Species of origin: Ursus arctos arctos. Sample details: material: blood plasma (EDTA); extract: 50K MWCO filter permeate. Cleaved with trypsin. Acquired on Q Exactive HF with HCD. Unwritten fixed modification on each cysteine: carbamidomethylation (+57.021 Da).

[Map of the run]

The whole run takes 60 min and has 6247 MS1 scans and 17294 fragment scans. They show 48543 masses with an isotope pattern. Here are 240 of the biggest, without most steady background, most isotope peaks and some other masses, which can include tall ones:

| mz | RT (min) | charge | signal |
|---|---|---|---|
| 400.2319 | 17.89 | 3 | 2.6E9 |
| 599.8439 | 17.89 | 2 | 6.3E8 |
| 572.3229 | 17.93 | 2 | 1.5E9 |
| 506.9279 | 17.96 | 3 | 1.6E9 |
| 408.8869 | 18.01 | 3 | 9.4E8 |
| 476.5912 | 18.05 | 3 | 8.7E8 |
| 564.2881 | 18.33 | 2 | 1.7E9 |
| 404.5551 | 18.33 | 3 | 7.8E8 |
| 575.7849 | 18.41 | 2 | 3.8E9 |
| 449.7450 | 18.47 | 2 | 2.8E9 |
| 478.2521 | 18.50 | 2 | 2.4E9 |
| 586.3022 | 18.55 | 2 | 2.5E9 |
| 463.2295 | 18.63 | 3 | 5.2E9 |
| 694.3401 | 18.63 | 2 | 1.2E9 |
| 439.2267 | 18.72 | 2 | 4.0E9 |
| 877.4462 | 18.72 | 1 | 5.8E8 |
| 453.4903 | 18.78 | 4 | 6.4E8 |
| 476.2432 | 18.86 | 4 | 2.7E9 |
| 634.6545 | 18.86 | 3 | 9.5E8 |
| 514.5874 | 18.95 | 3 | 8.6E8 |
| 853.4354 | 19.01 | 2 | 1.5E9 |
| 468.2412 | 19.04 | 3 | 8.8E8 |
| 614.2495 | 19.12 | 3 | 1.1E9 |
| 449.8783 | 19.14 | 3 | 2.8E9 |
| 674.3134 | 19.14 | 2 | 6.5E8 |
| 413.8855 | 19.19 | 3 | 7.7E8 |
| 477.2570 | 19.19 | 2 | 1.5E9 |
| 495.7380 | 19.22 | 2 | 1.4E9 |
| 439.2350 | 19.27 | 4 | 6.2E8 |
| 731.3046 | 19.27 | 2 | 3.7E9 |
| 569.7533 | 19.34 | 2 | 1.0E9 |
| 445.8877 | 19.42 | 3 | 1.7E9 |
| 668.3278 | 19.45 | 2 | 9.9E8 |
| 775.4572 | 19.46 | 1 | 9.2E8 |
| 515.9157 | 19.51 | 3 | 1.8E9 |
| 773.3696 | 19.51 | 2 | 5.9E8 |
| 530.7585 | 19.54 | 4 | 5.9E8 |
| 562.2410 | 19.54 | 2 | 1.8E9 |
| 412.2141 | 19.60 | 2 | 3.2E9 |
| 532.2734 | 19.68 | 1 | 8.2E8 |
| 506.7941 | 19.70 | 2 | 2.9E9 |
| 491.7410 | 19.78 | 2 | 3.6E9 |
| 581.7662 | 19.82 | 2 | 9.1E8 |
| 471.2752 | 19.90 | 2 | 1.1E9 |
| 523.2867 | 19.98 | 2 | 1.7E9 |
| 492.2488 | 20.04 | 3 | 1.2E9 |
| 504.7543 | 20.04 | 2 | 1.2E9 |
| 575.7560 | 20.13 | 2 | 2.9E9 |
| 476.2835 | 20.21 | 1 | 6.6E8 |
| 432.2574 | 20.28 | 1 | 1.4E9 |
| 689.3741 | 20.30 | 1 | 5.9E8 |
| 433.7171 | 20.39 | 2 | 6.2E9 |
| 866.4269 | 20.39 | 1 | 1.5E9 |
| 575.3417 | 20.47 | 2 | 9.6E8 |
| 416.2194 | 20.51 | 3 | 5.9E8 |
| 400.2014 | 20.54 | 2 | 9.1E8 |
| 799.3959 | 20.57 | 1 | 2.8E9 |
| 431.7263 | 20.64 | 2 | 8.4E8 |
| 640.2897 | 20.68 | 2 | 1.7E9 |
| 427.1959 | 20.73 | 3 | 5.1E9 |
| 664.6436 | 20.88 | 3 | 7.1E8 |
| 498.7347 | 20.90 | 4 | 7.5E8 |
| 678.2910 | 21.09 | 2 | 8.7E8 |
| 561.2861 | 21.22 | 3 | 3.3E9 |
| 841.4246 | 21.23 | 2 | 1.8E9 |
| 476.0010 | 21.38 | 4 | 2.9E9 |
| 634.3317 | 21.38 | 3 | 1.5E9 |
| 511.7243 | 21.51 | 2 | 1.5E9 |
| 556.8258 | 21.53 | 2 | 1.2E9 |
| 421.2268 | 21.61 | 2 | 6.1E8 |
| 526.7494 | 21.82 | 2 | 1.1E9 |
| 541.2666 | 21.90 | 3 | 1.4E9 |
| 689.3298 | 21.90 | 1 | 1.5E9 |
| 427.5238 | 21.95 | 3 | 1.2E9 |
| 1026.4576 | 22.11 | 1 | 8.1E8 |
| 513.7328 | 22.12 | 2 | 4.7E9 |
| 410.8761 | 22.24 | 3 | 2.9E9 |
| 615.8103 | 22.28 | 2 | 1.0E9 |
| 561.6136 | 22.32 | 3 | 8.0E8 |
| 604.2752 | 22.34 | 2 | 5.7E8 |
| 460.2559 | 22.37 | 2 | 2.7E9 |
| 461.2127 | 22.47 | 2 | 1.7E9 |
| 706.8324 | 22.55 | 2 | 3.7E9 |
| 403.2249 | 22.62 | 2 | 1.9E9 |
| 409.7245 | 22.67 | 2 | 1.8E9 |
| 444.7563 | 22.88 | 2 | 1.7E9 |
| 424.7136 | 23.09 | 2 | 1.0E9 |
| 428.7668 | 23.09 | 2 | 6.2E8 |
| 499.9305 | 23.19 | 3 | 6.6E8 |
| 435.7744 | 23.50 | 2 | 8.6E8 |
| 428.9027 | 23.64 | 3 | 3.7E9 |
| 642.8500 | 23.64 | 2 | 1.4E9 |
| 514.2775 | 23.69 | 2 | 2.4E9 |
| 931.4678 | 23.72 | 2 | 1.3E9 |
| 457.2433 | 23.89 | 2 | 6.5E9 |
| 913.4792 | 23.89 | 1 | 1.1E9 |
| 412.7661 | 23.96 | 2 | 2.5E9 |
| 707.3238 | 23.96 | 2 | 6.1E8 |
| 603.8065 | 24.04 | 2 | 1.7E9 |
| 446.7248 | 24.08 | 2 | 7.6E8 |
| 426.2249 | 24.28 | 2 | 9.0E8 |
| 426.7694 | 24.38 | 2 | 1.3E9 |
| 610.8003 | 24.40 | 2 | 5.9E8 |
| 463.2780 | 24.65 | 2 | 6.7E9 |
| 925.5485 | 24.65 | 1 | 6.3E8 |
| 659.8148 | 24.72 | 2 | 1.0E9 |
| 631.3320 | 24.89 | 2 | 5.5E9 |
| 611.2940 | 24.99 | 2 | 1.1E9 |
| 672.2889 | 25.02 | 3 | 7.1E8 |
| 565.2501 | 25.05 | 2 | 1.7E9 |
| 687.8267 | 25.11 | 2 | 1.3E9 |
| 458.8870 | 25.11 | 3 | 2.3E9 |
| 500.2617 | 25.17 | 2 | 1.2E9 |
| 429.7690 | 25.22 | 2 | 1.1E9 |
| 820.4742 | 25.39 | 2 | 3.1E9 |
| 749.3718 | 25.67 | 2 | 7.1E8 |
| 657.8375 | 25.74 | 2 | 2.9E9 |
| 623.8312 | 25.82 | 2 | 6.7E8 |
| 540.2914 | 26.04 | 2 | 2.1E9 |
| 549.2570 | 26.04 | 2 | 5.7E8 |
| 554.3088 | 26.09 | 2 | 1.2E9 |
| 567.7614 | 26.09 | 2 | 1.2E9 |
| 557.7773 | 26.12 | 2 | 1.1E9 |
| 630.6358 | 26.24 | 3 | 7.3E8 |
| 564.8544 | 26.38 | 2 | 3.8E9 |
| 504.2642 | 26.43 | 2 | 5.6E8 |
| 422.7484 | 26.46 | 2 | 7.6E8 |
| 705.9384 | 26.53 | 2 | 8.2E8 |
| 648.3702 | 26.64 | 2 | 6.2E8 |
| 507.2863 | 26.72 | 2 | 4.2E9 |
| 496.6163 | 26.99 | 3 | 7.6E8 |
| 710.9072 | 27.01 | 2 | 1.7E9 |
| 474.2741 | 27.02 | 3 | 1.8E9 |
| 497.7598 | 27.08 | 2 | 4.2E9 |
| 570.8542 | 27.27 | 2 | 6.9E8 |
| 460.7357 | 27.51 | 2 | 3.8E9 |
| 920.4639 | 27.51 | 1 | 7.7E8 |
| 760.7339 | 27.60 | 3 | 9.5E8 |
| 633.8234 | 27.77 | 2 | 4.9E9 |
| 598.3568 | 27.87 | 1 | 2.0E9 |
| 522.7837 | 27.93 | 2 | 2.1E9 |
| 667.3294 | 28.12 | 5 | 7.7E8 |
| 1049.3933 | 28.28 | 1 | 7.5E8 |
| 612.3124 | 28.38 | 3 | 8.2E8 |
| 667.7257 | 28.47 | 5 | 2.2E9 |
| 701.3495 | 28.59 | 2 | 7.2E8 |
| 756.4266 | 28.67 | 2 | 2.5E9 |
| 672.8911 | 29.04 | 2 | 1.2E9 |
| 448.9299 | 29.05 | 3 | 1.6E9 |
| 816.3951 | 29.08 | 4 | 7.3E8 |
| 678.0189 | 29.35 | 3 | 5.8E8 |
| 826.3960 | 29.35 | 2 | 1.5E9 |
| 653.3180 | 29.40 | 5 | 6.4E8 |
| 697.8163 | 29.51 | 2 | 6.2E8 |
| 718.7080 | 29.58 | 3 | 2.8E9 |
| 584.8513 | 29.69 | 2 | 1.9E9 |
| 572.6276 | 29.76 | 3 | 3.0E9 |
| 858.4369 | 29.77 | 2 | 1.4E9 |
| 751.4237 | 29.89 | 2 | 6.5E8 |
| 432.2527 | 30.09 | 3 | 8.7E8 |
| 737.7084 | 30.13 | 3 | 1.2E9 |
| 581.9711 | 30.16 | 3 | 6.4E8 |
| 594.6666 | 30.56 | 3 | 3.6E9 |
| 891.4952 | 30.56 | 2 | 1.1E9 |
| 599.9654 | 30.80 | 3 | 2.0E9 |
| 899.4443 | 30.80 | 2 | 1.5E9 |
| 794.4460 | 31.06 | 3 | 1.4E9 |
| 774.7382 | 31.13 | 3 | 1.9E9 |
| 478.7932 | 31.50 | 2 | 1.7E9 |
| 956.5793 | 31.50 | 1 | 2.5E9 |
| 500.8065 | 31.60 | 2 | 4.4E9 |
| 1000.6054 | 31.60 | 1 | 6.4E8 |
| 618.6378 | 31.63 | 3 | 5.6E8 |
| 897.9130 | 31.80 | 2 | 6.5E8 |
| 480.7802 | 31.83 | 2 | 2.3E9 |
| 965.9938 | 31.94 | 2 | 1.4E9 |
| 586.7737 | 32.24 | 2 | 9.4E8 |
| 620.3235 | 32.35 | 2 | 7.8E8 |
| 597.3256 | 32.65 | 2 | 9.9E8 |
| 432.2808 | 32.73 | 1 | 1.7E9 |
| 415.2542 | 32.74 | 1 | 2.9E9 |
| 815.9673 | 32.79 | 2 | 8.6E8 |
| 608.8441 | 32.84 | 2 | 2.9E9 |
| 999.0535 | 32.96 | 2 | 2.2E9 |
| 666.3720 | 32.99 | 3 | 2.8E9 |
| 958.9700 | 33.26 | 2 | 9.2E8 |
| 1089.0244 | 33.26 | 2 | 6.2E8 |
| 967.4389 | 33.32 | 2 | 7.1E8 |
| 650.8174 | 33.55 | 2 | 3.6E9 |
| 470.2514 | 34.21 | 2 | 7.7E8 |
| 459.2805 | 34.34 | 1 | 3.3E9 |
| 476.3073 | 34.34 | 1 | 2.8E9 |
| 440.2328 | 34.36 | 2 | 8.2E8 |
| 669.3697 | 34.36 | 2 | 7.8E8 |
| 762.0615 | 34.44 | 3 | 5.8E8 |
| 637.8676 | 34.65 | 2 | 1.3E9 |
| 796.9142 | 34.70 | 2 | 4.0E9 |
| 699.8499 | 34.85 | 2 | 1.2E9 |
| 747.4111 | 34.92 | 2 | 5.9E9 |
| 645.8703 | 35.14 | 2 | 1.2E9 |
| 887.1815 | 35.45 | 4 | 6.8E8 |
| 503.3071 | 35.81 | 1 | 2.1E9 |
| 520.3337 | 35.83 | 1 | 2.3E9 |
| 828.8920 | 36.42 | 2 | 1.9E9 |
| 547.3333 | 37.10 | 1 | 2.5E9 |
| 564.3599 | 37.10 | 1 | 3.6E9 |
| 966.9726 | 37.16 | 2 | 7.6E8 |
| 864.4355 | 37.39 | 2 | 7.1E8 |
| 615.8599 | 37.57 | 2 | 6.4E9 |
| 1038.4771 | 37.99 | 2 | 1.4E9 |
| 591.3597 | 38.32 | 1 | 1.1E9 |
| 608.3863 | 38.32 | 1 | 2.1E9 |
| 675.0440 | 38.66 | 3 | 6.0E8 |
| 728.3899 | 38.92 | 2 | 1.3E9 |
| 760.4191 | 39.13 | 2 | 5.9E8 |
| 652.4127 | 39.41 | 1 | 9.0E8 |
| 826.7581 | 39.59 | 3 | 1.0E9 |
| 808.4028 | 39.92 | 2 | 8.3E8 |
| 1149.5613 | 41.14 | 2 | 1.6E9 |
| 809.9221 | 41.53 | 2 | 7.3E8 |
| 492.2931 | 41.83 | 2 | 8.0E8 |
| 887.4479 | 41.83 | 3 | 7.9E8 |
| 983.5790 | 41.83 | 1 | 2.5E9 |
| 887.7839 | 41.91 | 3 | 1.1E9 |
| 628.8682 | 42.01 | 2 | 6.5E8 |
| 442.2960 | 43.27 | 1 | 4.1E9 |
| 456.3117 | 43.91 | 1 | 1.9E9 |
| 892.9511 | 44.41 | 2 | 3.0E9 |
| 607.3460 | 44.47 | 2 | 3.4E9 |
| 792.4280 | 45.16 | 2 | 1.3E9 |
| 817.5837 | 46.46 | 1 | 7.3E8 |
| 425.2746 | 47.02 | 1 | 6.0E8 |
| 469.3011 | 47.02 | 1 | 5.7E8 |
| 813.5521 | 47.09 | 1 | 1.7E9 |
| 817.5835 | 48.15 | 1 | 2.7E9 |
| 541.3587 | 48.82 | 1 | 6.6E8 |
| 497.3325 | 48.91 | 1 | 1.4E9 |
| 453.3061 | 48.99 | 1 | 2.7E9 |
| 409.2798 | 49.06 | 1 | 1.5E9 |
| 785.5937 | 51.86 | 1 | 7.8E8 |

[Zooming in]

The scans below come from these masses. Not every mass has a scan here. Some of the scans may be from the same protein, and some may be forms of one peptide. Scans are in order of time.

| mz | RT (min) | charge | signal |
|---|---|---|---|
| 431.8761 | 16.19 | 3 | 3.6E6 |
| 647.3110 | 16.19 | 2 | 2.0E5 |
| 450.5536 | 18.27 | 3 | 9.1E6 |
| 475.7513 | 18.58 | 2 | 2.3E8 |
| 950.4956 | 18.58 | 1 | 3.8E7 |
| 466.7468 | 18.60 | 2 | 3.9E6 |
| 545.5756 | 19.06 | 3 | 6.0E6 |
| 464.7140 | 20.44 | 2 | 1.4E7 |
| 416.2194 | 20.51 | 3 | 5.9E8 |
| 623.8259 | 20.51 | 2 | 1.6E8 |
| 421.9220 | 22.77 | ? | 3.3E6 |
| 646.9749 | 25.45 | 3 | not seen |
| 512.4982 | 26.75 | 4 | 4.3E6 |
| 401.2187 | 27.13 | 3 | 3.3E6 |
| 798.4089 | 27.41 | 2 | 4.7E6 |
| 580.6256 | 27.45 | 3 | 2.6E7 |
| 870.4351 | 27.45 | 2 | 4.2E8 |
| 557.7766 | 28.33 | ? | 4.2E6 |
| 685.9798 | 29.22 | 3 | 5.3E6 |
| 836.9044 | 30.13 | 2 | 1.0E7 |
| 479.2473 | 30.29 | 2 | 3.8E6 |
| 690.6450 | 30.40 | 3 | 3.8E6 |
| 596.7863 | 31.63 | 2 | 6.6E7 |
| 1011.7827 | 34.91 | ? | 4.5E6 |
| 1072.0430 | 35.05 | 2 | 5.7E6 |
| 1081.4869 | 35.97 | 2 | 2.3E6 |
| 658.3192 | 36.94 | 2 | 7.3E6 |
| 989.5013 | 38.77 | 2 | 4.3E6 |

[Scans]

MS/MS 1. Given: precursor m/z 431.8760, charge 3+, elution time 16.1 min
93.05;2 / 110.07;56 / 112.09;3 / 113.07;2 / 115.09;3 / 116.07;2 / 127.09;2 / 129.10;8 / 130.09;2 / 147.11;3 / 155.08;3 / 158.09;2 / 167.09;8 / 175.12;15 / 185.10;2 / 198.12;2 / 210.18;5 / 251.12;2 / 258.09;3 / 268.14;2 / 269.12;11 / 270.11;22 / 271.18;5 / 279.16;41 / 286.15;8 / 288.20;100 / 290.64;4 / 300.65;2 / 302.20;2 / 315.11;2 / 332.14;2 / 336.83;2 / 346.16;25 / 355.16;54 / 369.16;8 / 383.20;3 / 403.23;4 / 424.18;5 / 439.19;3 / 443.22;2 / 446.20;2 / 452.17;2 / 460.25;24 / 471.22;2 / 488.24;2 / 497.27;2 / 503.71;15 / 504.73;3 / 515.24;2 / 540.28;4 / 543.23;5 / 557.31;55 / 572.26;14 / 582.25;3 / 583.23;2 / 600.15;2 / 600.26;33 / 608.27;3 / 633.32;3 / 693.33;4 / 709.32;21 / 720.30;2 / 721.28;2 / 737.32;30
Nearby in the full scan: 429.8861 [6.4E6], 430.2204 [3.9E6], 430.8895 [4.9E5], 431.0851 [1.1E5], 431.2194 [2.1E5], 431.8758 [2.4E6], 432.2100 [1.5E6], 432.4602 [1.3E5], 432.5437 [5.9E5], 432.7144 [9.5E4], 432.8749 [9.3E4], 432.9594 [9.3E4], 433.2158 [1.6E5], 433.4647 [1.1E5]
Best match: ERPCGHPGDIR, probability 0.99
Source protein: Complement factor H (CFH, A0A452TEG7, Ursus maritimus)
Fragment matches:
ion	m/z
y1	175.12
y2	288.20
y3	403.23
y4	460.25
y5	557.31
y5++	279.16
y9++	504.73
y9+++	336.83
b2	286.15
b4	543.23
b5	600.26
b6	737.32
b6++	369.16
b8++	446.20
b9++	503.71
y1-NH3	158.09
y2-NH3	271.18
y4-NH3	443.22
y5-NH3	540.28
b2-H2O	268.14
b2-NH3	269.12
b5-H2O	582.25
b5-NH3	583.23
b6-NH3	720.30
a4	515.24
a5	572.26
a6	709.32
internal PG-CO	127.09
internal PG	155.08
internal PC	258.09
internal PGD	270.11
internal PCG	315.11
internal PGDI	383.20
internal PCGH	452.17
internal RPCG	471.22
imm. H	110.07
imm. R-NH3	112.09

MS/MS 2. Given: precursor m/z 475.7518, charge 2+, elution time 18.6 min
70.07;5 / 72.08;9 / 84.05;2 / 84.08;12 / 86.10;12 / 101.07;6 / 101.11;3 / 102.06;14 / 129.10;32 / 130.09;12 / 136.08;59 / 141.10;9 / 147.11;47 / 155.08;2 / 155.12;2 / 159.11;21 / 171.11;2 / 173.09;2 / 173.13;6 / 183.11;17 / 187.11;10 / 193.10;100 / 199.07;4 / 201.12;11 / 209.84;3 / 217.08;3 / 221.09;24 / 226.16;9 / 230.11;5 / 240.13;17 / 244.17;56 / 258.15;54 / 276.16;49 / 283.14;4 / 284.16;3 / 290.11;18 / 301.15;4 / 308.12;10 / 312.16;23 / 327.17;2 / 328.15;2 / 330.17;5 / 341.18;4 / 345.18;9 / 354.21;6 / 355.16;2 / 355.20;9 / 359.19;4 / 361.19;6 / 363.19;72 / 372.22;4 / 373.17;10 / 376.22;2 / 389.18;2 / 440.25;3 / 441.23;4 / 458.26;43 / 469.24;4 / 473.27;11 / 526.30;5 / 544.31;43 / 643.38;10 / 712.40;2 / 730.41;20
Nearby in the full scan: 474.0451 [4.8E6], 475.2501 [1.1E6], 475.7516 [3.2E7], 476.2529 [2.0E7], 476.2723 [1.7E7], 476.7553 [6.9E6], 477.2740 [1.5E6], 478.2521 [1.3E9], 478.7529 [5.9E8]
Best match: GYSVATQPK, probability 0.99
Source protein: Pentraxin family member (APCS, A0A452RBJ4, Ursus americanus)
Fragment matches:
ion	m/z
y1	147.11
y2	244.17
y3	372.22
y4	473.27
y5	544.31
y6	643.38
y7	730.41
b2	221.09
b3	308.12
y1-H2O	129.10
y1-NH3	130.09
y2-H2O	226.16
y3-H2O	354.21
y3-NH3	355.20
y5-H2O	526.30
y7-H2O	712.40
b3-H2O	290.11
b4-H2O	389.18
a2	193.10
internal AT-H2O	155.08
internal SV-CO	159.11
internal VA	171.11
internal AT	173.09
internal SV	187.11
internal TQ	230.11
internal SVA-H2O	240.13
internal SVA	258.15
internal ATQ-H2O	283.14
internal ATQ	301.15
internal TQP	327.17
internal SVAT	359.19
imm. P	70.07
imm. V	72.08
imm. Q-NH3	84.05
imm. K-NH3	84.08
imm. Q	101.07
imm. K	101.11
imm. Y	136.08

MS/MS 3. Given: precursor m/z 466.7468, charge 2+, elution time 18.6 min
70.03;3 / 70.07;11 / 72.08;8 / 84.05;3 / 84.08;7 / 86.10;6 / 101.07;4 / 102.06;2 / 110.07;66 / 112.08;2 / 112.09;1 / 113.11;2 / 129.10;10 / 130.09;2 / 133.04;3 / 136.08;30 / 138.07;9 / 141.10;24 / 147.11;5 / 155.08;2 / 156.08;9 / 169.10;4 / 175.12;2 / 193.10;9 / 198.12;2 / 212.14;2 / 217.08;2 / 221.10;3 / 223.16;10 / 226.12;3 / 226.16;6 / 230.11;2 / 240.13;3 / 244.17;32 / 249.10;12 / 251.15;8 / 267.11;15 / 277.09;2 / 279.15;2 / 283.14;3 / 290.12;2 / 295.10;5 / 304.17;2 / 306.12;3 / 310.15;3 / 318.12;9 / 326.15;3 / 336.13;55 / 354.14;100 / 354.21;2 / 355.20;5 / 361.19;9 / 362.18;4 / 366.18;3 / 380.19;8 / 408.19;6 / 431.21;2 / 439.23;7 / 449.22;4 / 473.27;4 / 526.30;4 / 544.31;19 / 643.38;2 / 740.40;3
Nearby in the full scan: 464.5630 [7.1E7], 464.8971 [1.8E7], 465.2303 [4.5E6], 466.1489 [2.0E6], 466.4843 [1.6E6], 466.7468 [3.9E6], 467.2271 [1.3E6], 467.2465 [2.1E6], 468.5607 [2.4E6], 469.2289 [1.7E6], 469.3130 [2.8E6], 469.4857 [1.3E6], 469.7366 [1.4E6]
Against scan 2, the neutral mass is about 18.01 Da lighter. Recurring here: scan 2's y1, y2, y4, y5 and y6. Shifted by that mass: that scan's b3 to 290.12.
Best match: GYS[Dehydrated]VATQPK, probability 0.85
Source protein: Pentraxin family member (APCS, A0A452RBJ4, Ursus americanus)
Fragment matches:
ion	m/z
y1	147.11
y2	244.17
y4	473.27
y5	544.31
y6	643.38
b3	290.12
y1-H2O	129.10
y1-NH3	130.09
y2-H2O	226.16
y3-NH3	355.20
y5-H2O	526.30
a2	193.10
internal S[Dehydrated]VA	240.13
imm. P	70.07
imm. V	72.08
imm. Q-NH3	84.05
imm. K-NH3	84.08
imm. Q	101.07
imm. Y	136.08

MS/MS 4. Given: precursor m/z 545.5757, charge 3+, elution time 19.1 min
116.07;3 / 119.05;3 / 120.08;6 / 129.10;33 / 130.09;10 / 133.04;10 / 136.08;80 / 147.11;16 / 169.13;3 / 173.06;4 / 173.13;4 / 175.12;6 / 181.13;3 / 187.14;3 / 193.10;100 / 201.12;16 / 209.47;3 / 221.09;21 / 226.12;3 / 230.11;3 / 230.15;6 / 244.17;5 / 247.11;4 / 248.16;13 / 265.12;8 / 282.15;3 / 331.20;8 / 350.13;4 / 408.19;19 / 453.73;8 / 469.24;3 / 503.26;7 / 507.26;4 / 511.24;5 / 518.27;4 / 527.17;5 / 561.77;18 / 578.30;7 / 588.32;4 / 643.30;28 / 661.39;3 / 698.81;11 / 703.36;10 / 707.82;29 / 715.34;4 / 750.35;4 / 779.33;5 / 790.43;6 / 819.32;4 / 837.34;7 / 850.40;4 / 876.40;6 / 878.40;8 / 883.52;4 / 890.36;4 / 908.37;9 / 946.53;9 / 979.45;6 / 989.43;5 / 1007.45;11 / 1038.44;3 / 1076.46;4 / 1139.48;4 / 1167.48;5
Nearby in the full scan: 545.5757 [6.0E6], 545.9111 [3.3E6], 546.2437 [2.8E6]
Best match: GYEYTDRGDAVCTK, probability 0.99
Source protein: Complement factor H (CFH, A0A452TEG7, Ursus maritimus)
Fragment matches:
ion	m/z
y1	147.11
y2	248.16
y3	408.19
y4	507.26
y5	578.30
y7	750.35
y8++	453.73
y9++	511.24
y10++	561.77
y11++	643.30
y12++	707.82
b2	221.09
b3	350.13
y1-H2O	129.10
y1-NH3	130.09
y2-H2O	230.15
y2-NH3++	116.07
y12-H2O++	698.81
a2	193.10
internal GD	173.06
internal YT-H2O	247.11
internal YT	265.12
imm. C(cam)	133.04
imm. Y	136.08

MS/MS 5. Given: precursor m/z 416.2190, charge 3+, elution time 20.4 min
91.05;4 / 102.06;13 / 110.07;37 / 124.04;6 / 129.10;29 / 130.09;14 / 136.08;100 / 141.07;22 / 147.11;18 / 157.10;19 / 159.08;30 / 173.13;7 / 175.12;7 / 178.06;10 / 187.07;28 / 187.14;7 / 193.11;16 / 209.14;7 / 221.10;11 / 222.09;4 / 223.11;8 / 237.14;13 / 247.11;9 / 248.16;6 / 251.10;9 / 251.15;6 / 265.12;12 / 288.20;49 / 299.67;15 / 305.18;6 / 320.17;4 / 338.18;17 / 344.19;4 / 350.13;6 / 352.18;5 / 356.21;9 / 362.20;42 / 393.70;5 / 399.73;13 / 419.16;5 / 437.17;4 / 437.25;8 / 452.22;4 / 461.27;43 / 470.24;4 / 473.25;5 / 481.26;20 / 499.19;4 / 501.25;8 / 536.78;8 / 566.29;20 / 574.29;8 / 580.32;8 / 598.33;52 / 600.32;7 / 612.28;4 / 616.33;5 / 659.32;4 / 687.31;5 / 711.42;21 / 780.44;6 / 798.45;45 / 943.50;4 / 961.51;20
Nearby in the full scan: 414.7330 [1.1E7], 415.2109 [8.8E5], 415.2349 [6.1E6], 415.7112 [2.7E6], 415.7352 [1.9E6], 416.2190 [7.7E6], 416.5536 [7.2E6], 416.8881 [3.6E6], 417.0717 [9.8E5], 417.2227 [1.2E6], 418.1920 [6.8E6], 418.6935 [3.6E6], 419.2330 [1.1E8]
Best match: VGEYSLHVGGTK, probability 0.99
Source protein: Pentraxin family member (APCS, A0A452RBJ4, Ursus americanus)
Fragment matches:
ion	m/z
y1	147.11
y2	248.16
y3	305.18
y4	362.20
y5	461.27
y6	598.33
y6++	299.67
y7	711.42
y7++	356.21
y8	798.45
y8++	399.73
y9	961.51
y9++	481.26
y11++	574.29
b2	157.10
y1-NH3	130.09
y4-H2O	344.19
y6-H2O	580.32
y8-H2O	780.44
y9-H2O	943.50
y10-H2O++	536.78
a2	129.10
internal GT-H2O	141.07
internal GT	159.08
internal GE	187.07
internal HV-CO	209.14
internal YS-CO	223.11
internal HV	237.14
internal YS	251.10
internal LH	251.15
internal SLH-H2O	320.17
internal SLH	338.18
internal GEY	350.13
internal GEYS	437.17
internal SLHV	437.25
internal YSLH	501.25
imm. E	102.06
imm. H	110.07
imm. Y	136.08

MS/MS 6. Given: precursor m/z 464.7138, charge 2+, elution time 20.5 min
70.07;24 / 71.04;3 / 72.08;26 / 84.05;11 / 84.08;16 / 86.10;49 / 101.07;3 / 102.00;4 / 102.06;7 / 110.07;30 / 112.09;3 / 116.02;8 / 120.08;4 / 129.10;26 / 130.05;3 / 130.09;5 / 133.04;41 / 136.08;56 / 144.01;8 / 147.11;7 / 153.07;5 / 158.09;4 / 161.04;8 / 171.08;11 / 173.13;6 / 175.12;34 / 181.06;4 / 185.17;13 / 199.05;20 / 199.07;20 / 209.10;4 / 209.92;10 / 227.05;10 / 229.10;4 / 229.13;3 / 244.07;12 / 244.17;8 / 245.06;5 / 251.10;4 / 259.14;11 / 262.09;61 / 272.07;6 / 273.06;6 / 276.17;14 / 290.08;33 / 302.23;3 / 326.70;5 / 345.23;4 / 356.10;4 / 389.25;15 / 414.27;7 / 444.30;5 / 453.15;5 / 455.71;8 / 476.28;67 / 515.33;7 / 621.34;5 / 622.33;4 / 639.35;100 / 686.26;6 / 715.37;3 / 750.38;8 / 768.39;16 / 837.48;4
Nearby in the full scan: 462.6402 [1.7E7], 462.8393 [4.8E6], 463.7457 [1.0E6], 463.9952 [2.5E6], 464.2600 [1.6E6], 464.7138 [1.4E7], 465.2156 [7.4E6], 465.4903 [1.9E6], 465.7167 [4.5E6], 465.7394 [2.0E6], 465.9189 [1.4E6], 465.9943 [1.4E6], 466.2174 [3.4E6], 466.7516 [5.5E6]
Best match: CEYSLTR, probability 0.99
Source protein: Complement factor H (CFH, A0A452TEG7, Ursus maritimus)
Fragment matches:
ion	m/z
y1	175.12
y2	276.17
y3	389.25
y4	476.28
y5	639.35
y6	768.39
b2	290.08
b3	453.15
y1-NH3	158.09
y2-NH3	259.14
y5-H2O	621.34
y6-H2O	750.38
b2-H2O	272.07
a1	133.04
a2	262.09
p-H2O++	455.71
internal YS	251.10
imm. E-H2O	84.05
imm. L/I	86.10
imm. E	102.06
imm. R-NH3	112.09
imm. Y	136.08

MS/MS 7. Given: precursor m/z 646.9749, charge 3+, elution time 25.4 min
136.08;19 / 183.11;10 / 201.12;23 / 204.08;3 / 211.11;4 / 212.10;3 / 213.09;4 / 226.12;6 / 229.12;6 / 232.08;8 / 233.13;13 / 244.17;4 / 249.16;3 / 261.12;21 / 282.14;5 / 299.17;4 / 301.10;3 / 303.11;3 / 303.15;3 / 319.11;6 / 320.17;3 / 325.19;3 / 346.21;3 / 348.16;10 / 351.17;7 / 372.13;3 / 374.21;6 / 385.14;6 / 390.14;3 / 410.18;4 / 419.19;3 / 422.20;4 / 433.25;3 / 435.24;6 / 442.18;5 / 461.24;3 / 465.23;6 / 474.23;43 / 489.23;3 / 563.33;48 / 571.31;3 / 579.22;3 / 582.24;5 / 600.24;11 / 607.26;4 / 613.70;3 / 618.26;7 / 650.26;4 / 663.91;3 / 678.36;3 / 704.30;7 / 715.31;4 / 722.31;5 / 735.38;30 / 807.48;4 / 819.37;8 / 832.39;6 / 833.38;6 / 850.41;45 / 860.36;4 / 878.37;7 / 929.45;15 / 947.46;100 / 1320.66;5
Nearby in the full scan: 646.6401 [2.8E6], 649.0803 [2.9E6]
Best match: EVACASPYIPN[Deamidated]GDYRPK as its M+1 isotope, probability 0.90
Source protein: Complement factor H (CFH, A0A452TEG7, Ursus maritimus)
Fragment matches:
ion	m/z
y2	244.17
y4	563.33
y5	678.36
y6	735.38
y7	850.41
y8	947.46
y8++	474.23
y11	1320.66
b2	229.12
b6	618.26
b7	715.31
b8	878.37
y7-H2O	832.39
y7-NH3	833.38
y8-H2O	929.45
y8-H2O++	465.23
b2-H2O	211.11
b3-H2O	282.14
b4-H2O	442.18
b6-H2O	600.24
b8-H2O	860.36
a2	201.12
internal AC-CO	204.08
internal PN[Deamidated]	213.09
internal AC	232.08
internal PY-CO	233.13
internal PY	261.12
internal CAS-H2O	301.10
internal ACA	303.11
internal CAS	319.11
internal YR	320.17
internal SPY	348.16
internal PYI	374.21
internal PN[Deamidated]GD	385.14
internal ACAS	390.14
internal ASPY	419.19
internal PN[Deamidated]GDYR	704.30
imm. Y	136.08

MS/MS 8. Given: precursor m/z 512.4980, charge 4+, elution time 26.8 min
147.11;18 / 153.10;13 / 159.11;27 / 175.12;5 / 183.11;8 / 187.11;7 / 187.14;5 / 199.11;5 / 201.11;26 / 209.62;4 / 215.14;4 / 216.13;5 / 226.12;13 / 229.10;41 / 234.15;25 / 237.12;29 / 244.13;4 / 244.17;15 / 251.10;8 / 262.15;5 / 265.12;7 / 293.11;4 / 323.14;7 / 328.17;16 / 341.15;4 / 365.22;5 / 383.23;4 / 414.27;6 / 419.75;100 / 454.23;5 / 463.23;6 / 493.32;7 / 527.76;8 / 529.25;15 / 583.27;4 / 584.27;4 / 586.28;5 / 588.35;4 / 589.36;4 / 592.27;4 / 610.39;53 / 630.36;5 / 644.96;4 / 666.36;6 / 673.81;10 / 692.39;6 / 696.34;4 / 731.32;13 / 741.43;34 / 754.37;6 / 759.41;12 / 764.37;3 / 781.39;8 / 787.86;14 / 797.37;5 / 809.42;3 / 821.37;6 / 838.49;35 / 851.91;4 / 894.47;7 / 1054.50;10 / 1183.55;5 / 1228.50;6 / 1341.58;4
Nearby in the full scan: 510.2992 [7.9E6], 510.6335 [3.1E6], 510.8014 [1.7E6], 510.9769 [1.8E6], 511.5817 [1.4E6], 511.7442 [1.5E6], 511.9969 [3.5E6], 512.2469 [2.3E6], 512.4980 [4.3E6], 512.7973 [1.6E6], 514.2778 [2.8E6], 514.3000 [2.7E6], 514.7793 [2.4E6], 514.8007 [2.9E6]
Best match: LNDKLDYECLDRFESK as its M+2 isotope, probability 0.95
Source protein: Complement factor H (CFH, A0A452TEG7, Ursus maritimus)
Fragment matches:
ion	m/z
y1	147.11
y2	234.15
y5	666.36
y6	781.39
y7	894.47
y8	1054.50
y8++	527.76
y9	1183.55
y9++	592.27
y10++	673.81
y11++	731.32
y12++	787.86
y13++	851.91
y2-H2O	216.13
y9-H2O++	583.27
b4-NH3	454.23

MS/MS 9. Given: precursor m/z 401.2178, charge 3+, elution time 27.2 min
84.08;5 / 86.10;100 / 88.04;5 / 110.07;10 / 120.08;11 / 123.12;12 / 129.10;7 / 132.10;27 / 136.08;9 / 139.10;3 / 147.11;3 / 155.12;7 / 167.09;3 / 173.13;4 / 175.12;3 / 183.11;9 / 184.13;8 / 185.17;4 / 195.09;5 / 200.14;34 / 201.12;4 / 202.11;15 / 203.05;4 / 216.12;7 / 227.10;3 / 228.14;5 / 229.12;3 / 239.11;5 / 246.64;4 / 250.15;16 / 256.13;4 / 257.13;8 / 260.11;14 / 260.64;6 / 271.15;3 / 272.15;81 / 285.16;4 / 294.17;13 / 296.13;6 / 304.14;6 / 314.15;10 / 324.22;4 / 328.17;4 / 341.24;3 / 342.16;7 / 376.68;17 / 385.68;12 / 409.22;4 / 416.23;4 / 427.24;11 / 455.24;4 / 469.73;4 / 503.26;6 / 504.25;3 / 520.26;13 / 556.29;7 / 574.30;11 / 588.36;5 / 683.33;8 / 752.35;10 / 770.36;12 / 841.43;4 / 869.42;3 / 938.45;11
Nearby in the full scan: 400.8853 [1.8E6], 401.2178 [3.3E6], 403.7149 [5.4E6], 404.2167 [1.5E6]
Best match: not identified

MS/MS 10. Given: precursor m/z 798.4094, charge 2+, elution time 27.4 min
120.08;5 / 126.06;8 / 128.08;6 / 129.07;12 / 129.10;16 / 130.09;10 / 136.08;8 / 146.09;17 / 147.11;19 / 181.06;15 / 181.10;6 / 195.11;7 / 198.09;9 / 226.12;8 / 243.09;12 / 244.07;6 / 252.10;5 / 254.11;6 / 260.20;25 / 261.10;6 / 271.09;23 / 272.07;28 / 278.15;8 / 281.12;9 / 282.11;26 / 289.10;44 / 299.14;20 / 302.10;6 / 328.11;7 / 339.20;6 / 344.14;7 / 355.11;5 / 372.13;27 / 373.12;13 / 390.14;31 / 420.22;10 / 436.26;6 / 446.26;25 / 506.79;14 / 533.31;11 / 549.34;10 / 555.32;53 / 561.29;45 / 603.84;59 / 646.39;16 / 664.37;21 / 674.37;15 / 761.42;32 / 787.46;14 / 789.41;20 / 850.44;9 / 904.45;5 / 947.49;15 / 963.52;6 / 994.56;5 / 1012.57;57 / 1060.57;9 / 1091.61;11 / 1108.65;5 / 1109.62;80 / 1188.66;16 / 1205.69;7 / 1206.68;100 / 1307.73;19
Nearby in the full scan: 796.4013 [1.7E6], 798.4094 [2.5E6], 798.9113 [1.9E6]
Best match: QCTPPPQLLN[Deamidated]GEIK, probability 0.99
Source protein: Complement factor H (CFH, A0A452TEG7, Ursus maritimus)
Fragment matches:
ion	m/z
y1	147.11
y2	260.20
y4	446.26
y5	561.29
y6	674.37
y7	787.46
y9	1012.57
y9++	506.79
y10	1109.62
y10++	555.32
y11	1206.68
y11++	603.84
y12	1307.73
b2	289.10
b3	390.14
y1-H2O	129.10
y1-NH3	130.09
y9-H2O	994.56
y10-H2O	1091.61
y11-H2O	1188.66
b2-H2O	271.09
b2-NH3	272.07
b3-H2O	372.13
b3-NH3	373.12
b8-H2O	904.45
a2	261.10
p-H2O++	789.41
internal PP	195.11
internal PQ	226.12
internal N[Deamidated]GE	302.10
internal PQL	339.20
internal PPPQ	420.22
internal PPQL	436.26
internal PPPQL	533.31
internal PPQLL	549.34
internal PPPQLL	646.39
internal PPQLLN[Deamidated]	664.37

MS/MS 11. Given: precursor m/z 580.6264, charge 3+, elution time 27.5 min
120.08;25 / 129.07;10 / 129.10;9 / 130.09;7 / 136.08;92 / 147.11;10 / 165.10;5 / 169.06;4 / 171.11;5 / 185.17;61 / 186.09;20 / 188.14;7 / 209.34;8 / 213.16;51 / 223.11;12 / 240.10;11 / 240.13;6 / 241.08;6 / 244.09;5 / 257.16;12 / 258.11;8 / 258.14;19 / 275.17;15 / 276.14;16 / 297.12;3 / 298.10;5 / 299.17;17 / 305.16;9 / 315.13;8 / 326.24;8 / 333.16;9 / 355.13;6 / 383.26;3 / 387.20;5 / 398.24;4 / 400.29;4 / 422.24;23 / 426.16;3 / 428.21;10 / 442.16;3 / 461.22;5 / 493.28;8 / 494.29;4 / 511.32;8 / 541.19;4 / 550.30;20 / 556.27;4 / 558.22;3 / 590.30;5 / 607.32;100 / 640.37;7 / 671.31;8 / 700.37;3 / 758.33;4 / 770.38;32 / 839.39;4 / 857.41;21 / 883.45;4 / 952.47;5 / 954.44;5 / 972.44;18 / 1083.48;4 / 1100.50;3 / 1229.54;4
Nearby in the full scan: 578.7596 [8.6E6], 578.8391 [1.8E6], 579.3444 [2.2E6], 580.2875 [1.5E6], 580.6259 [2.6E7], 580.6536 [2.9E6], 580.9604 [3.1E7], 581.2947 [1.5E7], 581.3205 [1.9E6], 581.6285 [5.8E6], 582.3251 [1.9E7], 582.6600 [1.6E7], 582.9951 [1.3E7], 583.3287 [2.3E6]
Best match: IVLGQEQDSYGGAFQK, probability 0.99
Source protein: Pentraxin family member (APCS, A0A452RBJ4, Ursus americanus)
Fragment matches:
ion	m/z
y1	147.11
y2	275.17
y3	422.24
y4	493.28
y5	550.30
y6	607.32
y7	770.38
y8	857.41
y9	972.44
y10	1100.50
y11	1229.54
b2	213.16
b3	326.24
b4	383.26
b5	511.32
b6	640.37
b8	883.45
y1-H2O	129.10
y1-NH3	130.09
y2-H2O	257.16
y2-NH3	258.14
y6-NH3	590.30
y9-H2O	954.44
y10-NH3	1083.48
b9-H2O	952.47
a2	185.17
internal GA	129.07
internal LG	171.11
internal GQ	186.09
internal QE-H2O	240.10
internal QD	244.09
internal QE	258.11
internal FQ	276.14
internal GQE-H2O	297.12
internal LGQ	299.17
internal GQE	315.13
internal GGAF	333.16
internal VLGQ	398.24
internal LGQE	428.21
imm. F	120.08
imm. Y	136.08

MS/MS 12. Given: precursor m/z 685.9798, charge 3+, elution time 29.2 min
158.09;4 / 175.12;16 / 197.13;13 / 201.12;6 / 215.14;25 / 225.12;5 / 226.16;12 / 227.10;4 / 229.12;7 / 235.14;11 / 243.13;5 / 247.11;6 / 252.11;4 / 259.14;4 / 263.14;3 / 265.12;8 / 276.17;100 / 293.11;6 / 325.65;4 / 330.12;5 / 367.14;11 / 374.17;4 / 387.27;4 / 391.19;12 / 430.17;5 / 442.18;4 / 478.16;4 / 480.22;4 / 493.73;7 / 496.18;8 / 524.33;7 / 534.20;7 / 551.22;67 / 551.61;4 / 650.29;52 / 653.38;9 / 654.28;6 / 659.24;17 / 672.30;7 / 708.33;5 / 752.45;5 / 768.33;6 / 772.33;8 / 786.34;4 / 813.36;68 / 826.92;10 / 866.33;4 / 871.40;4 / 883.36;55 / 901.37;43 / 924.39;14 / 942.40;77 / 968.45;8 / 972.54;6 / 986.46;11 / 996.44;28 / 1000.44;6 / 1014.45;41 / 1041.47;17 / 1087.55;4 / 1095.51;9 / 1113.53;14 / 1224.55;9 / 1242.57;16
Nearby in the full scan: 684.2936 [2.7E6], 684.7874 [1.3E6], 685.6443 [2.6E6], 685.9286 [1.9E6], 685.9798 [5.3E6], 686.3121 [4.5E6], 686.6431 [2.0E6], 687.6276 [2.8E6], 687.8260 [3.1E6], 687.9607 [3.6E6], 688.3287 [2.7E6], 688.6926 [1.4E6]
Best match: EIYEHNDLVEYVCDTR as its M+1 isotope, probability 0.99
Source protein: Complement factor H (CFH, A0A452TEG7, Ursus maritimus)
Fragment matches:
ion	m/z
y1	175.12
y2	276.17
y3	391.19
y4	551.22
y5	650.29
y5++	325.65
y6	813.36
y7	942.40
y8	1041.47
b2	243.13
b5	672.30
b6	786.34
b7	901.37
b8	1014.45
b9	1113.53
b10	1242.57
y1-NH3	158.09
y2-NH3	259.14
y3-NH3	374.17
y4-NH3	534.20
y7-H2O	924.39
b2-H2O	225.12
b6-H2O	768.33
b7-H2O	883.36
b7-H2O++	442.18
b8-H2O	996.44
b9-H2O	1095.51
b10-H2O	1224.55
a2	215.14
a8	986.46
internal DL-CO	201.12
internal DL	229.12
internal YV-CO	235.14
internal HN	252.11
internal YV	263.14
internal YE-CO	265.12
internal YE	293.11
internal HND	367.14
internal YEH	430.17
internal HNDL	480.22
internal EHND	496.18

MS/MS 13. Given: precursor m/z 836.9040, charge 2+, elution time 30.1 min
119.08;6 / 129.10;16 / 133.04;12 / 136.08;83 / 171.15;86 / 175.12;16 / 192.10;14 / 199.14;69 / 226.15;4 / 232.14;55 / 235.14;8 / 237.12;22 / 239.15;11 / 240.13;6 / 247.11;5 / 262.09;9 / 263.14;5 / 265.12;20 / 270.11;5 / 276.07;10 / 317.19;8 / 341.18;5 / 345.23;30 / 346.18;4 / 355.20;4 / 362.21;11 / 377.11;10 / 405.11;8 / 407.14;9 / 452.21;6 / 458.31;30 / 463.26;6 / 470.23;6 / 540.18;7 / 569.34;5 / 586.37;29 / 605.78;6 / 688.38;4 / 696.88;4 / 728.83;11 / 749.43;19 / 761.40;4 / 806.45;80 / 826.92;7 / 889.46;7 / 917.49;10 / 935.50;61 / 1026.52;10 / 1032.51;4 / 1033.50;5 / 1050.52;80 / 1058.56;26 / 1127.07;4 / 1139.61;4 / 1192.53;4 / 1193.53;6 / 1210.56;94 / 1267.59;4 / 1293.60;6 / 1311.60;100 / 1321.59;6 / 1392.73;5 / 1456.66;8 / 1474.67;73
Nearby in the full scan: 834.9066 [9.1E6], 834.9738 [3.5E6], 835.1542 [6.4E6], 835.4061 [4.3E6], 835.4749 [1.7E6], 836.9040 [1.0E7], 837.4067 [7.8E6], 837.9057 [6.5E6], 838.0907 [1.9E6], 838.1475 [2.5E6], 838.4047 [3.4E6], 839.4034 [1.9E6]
Best match: VVYTCDEGYQLLGR, probability 0.99
Source protein: Complement factor H (CFH, A0A452TEG7, Ursus maritimus)
Fragment matches:
ion	m/z
y1	175.12
y2	232.14
y3	345.23
y4	458.31
y5	586.37
y6	749.43
y7	806.45
y8	935.50
y9	1050.52
y10	1210.56
y10++	605.78
y11	1311.60
y12	1474.67
b2	199.14
b3	362.21
b4	463.26
y5-NH3	569.34
y8-H2O	917.49
y9-H2O	1032.51
y9-NH3	1033.50
y10-NH3	1193.53
y11-H2O	1293.60
y12-H2O	1456.66
y12-H2O++	728.83
a2	171.15
internal VY-CO	235.14
internal YT-CO	237.12
internal YT-H2O	247.11
internal TC	262.09
internal VY	263.14
internal YT	265.12
internal CD	276.07
internal TCD	377.11
internal CDE	405.11
internal YTCD	540.18
imm. C(cam)	133.04
imm. Y	136.08

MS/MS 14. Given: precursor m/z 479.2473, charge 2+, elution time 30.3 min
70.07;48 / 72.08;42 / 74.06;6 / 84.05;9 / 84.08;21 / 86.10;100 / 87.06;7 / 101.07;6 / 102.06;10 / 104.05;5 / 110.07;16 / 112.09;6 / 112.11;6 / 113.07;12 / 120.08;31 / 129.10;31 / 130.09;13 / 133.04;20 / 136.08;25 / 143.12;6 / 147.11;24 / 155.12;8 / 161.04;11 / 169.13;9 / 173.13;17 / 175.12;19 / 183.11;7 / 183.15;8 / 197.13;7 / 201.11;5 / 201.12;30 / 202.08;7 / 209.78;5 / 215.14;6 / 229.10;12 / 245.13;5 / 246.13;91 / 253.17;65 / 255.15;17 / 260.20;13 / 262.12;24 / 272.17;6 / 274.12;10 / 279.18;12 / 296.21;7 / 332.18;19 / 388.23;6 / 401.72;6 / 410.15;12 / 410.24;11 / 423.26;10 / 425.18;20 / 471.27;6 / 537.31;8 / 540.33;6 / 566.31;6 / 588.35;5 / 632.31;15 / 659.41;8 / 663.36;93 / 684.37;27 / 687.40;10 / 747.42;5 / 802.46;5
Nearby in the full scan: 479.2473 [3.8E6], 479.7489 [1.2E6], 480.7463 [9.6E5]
Best match: CIFNYLK, probability 0.99
Source protein: Complement factor H (CFH, A0A452TEG7, Ursus maritimus)
Fragment matches:
ion	m/z
y1	147.11
y2	260.20
y3	423.26
y4	537.31
y5	684.37
b2	274.12
y1-H2O	129.10
y1-NH3	130.09
a1	133.04
a2	246.13
internal FNY	425.18
imm. K-NH3	84.08
imm. L/I	86.10
imm. N	87.06
imm. F	120.08
imm. Y	136.08

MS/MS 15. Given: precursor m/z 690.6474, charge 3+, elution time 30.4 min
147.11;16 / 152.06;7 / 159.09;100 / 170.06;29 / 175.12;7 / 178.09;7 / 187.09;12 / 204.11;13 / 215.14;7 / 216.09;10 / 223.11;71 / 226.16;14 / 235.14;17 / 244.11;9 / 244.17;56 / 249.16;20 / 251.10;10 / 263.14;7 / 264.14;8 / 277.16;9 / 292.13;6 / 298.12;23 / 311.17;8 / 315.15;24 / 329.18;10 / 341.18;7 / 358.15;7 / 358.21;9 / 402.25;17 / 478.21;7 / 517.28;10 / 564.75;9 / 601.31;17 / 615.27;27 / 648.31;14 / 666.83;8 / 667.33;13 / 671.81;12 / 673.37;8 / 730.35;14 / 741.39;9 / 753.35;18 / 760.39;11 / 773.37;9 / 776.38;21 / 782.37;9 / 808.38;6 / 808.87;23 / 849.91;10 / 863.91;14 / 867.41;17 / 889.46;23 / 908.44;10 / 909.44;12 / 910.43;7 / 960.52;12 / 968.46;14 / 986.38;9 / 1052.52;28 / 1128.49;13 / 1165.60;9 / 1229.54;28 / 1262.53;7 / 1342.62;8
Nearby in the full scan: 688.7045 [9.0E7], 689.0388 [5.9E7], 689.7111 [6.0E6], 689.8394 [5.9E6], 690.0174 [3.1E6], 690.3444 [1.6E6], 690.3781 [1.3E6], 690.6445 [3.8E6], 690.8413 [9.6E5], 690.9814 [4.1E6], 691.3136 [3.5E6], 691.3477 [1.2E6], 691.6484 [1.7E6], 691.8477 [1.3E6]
Best match: SYWQYITCTHEGWNPK, probability 0.99
Source protein: Complement factor H (CFH, A0A452TEG7, Ursus maritimus)
Fragment matches:
ion	m/z
y1	147.11
y2	244.17
y3	358.21
y5	601.31
y6	730.35
y7	867.41
y8	968.46
y9	1128.49
y9++	564.75
y10	1229.54
y10++	615.27
y11	1342.62
y11++	671.81
y12++	753.35
b2	251.10
y2-H2O	226.16
y3-NH3	341.18
y4-NH3++	264.14
y13-H2O++	808.38
y13-NH3++	808.87
a2	223.11
internal IT	215.14
internal GW	244.11
internal YI-CO	249.16
internal YI	277.16
internal QY	292.13
internal WQ	315.15
internal GWN	358.15
internal YWQ	478.21
imm. W	159.09

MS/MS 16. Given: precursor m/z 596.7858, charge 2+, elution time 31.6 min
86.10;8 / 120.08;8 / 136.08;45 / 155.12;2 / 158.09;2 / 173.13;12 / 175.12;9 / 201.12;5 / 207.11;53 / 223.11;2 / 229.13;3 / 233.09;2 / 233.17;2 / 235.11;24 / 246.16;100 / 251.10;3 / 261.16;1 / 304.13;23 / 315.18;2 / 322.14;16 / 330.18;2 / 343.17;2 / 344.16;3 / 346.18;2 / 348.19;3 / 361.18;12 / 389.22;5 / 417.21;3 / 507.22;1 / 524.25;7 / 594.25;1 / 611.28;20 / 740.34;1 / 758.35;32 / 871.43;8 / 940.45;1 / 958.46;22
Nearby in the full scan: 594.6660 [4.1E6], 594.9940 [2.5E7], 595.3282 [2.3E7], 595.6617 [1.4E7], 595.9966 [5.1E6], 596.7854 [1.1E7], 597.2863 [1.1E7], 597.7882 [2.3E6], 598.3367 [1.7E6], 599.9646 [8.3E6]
Best match: AYSLFSYN[Deamidated]AR, probability 0.99
Source protein: Pentraxin family member (APCS, A0A452RBJ4, Ursus americanus)
Fragment matches:
ion	m/z
y1	175.12
y2	246.16
y3	361.18
y4	524.25
y5	611.28
y6	758.35
y7	871.43
y8	958.46
b2	235.11
b3	322.14
y1-NH3	158.09
y2-NH3	229.13
y3-H2O	343.17
y3-NH3	344.16
y4-NH3	507.22
y5-NH3	594.25
y6-H2O	740.34
y8-H2O	940.45
b3-H2O	304.13
b4-H2O	417.21
a2	207.11
internal SL-CO	173.13
internal SL	201.12
internal YS-CO	223.11
internal YS-H2O	233.09
internal LF-CO	233.17
internal YS	251.10
internal LF	261.16
internal SLF-H2O	330.18
internal SLF	348.19
imm. L/I	86.10
imm. F	120.08
imm. Y	136.08

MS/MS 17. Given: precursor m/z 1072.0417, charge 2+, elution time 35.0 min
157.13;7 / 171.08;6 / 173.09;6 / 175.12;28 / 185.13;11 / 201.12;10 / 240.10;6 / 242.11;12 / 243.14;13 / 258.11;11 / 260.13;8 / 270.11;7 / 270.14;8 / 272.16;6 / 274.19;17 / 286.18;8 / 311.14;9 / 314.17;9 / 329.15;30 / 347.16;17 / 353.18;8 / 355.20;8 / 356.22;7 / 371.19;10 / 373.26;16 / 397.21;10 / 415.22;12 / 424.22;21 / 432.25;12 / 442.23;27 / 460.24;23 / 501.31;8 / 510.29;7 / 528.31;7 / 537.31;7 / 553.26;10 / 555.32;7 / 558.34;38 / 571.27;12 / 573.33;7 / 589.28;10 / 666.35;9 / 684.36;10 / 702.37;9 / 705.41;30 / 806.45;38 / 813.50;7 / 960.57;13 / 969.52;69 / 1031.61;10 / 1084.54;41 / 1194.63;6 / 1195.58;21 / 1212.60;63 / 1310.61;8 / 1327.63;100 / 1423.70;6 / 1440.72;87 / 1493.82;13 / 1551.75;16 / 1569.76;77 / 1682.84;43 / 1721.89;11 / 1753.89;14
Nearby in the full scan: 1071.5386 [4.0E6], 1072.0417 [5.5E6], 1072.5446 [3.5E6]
Best match: LSSTALELDQDYTFGQVVR as its M+1 isotope, probability 0.99
Source protein: Complement factor H (CFH, A0A452TEG7, Ursus maritimus)
Fragment matches:
ion	m/z
y1	175.12
y2	274.19
y3	373.26
y4	501.31
y5	558.34
y6	705.41
y7	806.45
y8	969.52
y9	1084.54
y10	1212.60
y11	1327.63
y12	1440.72
y13	1569.76
y14	1682.84
y15	1753.89
b2	201.12
b5	460.24
b6	573.33
b7	702.37
y10-NH3	1195.58
y11-NH3	1310.61
y12-NH3	1423.70
y13-H2O	1551.75
b3-H2O	270.14
b4-H2O	371.19
b5-H2O	442.23
b6-H2O	555.32
b7-H2O	684.36
a5	432.25
internal AL-CO	157.13
internal TA	173.09
internal AL	185.13
internal STA-H2O	242.11
internal LE	243.14
internal STA	260.13
internal TAL	286.18
internal ALE	314.17
internal SSTA	347.16
internal LEL	356.22
internal TALE	415.22

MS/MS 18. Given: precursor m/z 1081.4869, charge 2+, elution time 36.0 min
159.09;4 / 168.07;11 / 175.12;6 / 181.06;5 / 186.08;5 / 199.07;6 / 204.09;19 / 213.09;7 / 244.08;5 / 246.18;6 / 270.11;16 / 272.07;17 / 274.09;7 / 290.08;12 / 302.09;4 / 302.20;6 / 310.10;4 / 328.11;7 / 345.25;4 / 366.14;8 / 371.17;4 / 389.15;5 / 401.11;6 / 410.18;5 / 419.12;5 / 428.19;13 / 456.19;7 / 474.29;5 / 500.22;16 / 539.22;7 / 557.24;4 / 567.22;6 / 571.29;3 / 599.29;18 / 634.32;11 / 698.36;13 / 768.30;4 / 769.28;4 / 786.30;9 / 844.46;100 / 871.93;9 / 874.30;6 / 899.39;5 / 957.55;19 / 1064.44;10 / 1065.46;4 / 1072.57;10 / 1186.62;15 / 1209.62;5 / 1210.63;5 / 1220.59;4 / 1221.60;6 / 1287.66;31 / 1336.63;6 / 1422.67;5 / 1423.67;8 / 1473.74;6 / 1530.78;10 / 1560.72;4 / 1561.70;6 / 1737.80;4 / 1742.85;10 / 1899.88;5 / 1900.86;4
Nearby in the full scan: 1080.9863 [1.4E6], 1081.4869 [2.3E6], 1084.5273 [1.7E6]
Best match: ECEPDGWTNDIPLCEVVK as its M+1 isotope, probability 0.99
Source protein: Complement factor H (CFH, A0A452TEG7, Ursus maritimus)
Fragment matches:
ion	m/z
y2	246.18
y3	345.25
y4	474.29
y5	634.32
y7	844.46
y8	957.55
y9	1072.57
y10	1186.62
y11	1287.66
y12	1473.74
y13	1530.78
y15	1742.85
y15++	871.93
b2	290.08
b3	419.12
b7	874.30
b2-H2O	272.07
b3-H2O	401.11
internal PD	213.09
internal PDG	270.11
internal PLC	371.17
internal CEV	389.15
internal PDGW	456.19
internal PLCE	500.22
internal PDGWT	557.24
internal PLCEV	599.29
internal PLCEVV	698.36
imm. W	159.09

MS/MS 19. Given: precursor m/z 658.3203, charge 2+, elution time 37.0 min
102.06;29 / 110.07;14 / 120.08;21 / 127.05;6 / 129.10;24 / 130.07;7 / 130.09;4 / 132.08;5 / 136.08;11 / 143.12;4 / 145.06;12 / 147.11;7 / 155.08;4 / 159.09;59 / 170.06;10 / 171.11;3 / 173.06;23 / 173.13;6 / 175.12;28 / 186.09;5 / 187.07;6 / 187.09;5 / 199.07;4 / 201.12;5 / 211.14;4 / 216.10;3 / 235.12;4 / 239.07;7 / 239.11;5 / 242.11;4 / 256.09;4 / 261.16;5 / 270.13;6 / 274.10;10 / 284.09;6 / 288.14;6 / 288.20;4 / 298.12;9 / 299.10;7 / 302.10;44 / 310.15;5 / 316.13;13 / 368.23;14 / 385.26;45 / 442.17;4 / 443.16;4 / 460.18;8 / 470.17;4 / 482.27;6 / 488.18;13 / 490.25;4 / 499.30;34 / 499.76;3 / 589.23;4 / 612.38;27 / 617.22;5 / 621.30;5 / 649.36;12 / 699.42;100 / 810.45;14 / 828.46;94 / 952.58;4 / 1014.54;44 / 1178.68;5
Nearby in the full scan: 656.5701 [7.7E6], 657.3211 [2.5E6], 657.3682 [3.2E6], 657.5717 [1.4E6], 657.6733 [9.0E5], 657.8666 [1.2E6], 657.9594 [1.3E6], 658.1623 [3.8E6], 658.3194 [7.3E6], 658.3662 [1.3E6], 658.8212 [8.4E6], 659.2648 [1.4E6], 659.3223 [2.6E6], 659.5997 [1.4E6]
Best match: N[Deamidated]GEWESLNPLR, probability 0.99
Source protein: Complement factor H (CFH, A0A452TEG7, Ursus maritimus)
Fragment matches:
ion	m/z
y1	175.12
y2	288.20
y3	385.26
y4	499.30
y5	612.38
y6	699.42
y7	828.46
y8	1014.54
b2	173.06
b3	302.10
b4	488.18
b5	617.22
y3-NH3	368.23
y4-NH3	482.27
y7-H2O	810.45
b3-H2O	284.09
b4-H2O	470.17
a2	145.06
a3	274.10
a4	460.18
a5	589.23
internal SL-CO	173.13
internal GE	187.07
internal SL	201.12
internal PL	211.14
internal EW-CO	288.14
internal EW-H2O	298.12
internal EW	316.13
imm. E	102.06
imm. W	159.09

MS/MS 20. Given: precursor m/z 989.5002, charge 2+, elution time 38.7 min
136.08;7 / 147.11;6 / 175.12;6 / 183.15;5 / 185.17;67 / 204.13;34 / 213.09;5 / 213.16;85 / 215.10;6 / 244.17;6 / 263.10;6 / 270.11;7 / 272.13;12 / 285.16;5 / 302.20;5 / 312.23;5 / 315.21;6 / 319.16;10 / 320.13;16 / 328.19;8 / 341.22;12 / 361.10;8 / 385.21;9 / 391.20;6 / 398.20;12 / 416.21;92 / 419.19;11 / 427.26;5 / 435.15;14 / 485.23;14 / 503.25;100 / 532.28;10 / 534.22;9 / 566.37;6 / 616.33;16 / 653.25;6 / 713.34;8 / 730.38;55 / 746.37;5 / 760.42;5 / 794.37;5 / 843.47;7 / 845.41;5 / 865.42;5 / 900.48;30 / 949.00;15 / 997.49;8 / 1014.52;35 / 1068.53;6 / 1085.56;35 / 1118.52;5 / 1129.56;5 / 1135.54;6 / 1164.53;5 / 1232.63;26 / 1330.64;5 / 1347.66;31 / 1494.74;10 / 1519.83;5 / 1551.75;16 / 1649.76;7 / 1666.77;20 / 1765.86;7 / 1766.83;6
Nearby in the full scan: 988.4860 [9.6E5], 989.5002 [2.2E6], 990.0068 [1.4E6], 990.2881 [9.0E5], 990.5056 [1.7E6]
Best match: VLVDGFDFANGINISPDGK, probability 0.99
Source protein: Paraoxonase (PON1, A0A452QQ23, Ursus americanus)
Fragment matches:
ion	m/z
y1	147.11
y2	204.13
y3	319.16
y4	416.21
y5	503.25
y6	616.33
y7	730.38
y9	900.48
y10	1014.52
y11	1085.56
y12	1232.63
y13	1347.66
y14	1494.74
y15	1551.75
y16	1666.77
y17	1765.86
b2	213.16
b3	312.23
b4	427.26
b7	746.37
b11	1135.54
y4-H2O	398.20
y5-H2O	485.23
y7-NH3	713.34
y10-NH3	997.49
y11-NH3	1068.53
y13-NH3	1330.64
b11-NH3	1118.52
a2	185.17
internal PD	213.09
internal VD	215.10
internal FD	263.10
internal PDG	270.11
internal VDG	272.13
internal NGI	285.16
internal DGF	320.13
internal LVD	328.19
internal INI	341.22
internal LVDG	385.21
internal VDGF	419.19
internal DGFD	435.15

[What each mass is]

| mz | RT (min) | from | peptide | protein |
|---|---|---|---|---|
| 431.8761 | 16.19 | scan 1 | ERPCGHPGDIR | CFH |
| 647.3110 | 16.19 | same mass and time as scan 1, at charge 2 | ERPCGHPGDIR | CFH |
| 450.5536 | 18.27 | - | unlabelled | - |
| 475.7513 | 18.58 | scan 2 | GYSVATQPK | APCS |
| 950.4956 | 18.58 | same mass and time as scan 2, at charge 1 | GYSVATQPK | APCS |
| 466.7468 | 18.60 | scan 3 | GYS[Dehydrated]VATQPK | APCS |
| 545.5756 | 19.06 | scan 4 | GYEYTDRGDAVCTK | CFH |
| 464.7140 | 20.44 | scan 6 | CEYSLTR | CFH |
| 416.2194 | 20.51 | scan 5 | VGEYSLHVGGTK | APCS |
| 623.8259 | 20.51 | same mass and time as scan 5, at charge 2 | VGEYSLHVGGTK | APCS |
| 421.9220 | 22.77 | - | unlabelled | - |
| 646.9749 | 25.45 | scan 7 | EVACASPYIPN[Deamidated]GDYRPK as its M+1 isotope | CFH |
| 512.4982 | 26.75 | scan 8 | LNDKLDYECLDRFESK as its M+2 isotope | CFH |
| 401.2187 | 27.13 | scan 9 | unlabelled | - |
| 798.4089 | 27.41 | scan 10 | QCTPPPQLLN[Deamidated]GEIK | CFH |
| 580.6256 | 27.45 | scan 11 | IVLGQEQDSYGGAFQK | APCS |
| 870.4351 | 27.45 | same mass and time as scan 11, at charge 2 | IVLGQEQDSYGGAFQK | APCS |
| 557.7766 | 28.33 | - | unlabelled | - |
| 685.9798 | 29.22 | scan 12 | EIYEHNDLVEYVCDTR as its M+1 isotope | CFH |
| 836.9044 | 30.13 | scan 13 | VVYTCDEGYQLLGR | CFH |
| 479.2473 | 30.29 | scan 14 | CIFNYLK | CFH |
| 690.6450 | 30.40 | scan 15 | SYWQYITCTHEGWNPK | CFH |
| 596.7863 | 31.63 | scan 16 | AYSLFSYN[Deamidated]AR | APCS |
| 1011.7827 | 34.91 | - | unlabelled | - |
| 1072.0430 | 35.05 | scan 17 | LSSTALELDQDYTFGQVVR as its M+1 isotope | CFH |
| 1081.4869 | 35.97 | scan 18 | ECEPDGWTNDIPLCEVVK as its M+1 isotope | CFH |
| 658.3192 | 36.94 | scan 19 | N[Deamidated]GEWESLNPLR | CFH |
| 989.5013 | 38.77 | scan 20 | VLVDGFDFANGINISPDGK | PON1 |

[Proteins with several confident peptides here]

- Scans 1, 4, 6, 7, 8, 10, 12, 13, 14, 15, 17, 18 and 19: 13 peptides of Complement factor H (CFH, A0A452TEG7, Ursus maritimus). These scans cover residues 55-65, 69-79, 97-110, 115-132, 144-162, 227-240, 251-267, 354-369, 376-382, 515-530, 615-628, 633-648 and 740-746 of its 1138 residues.
- Scans 2, 3, 5, 11 and 16: 4 peptides of Pentraxin family member (APCS, A0A452RBJ4, Ursus americanus). These scans cover residues 65-74, 87-98 and 141-165 of its 224 residues.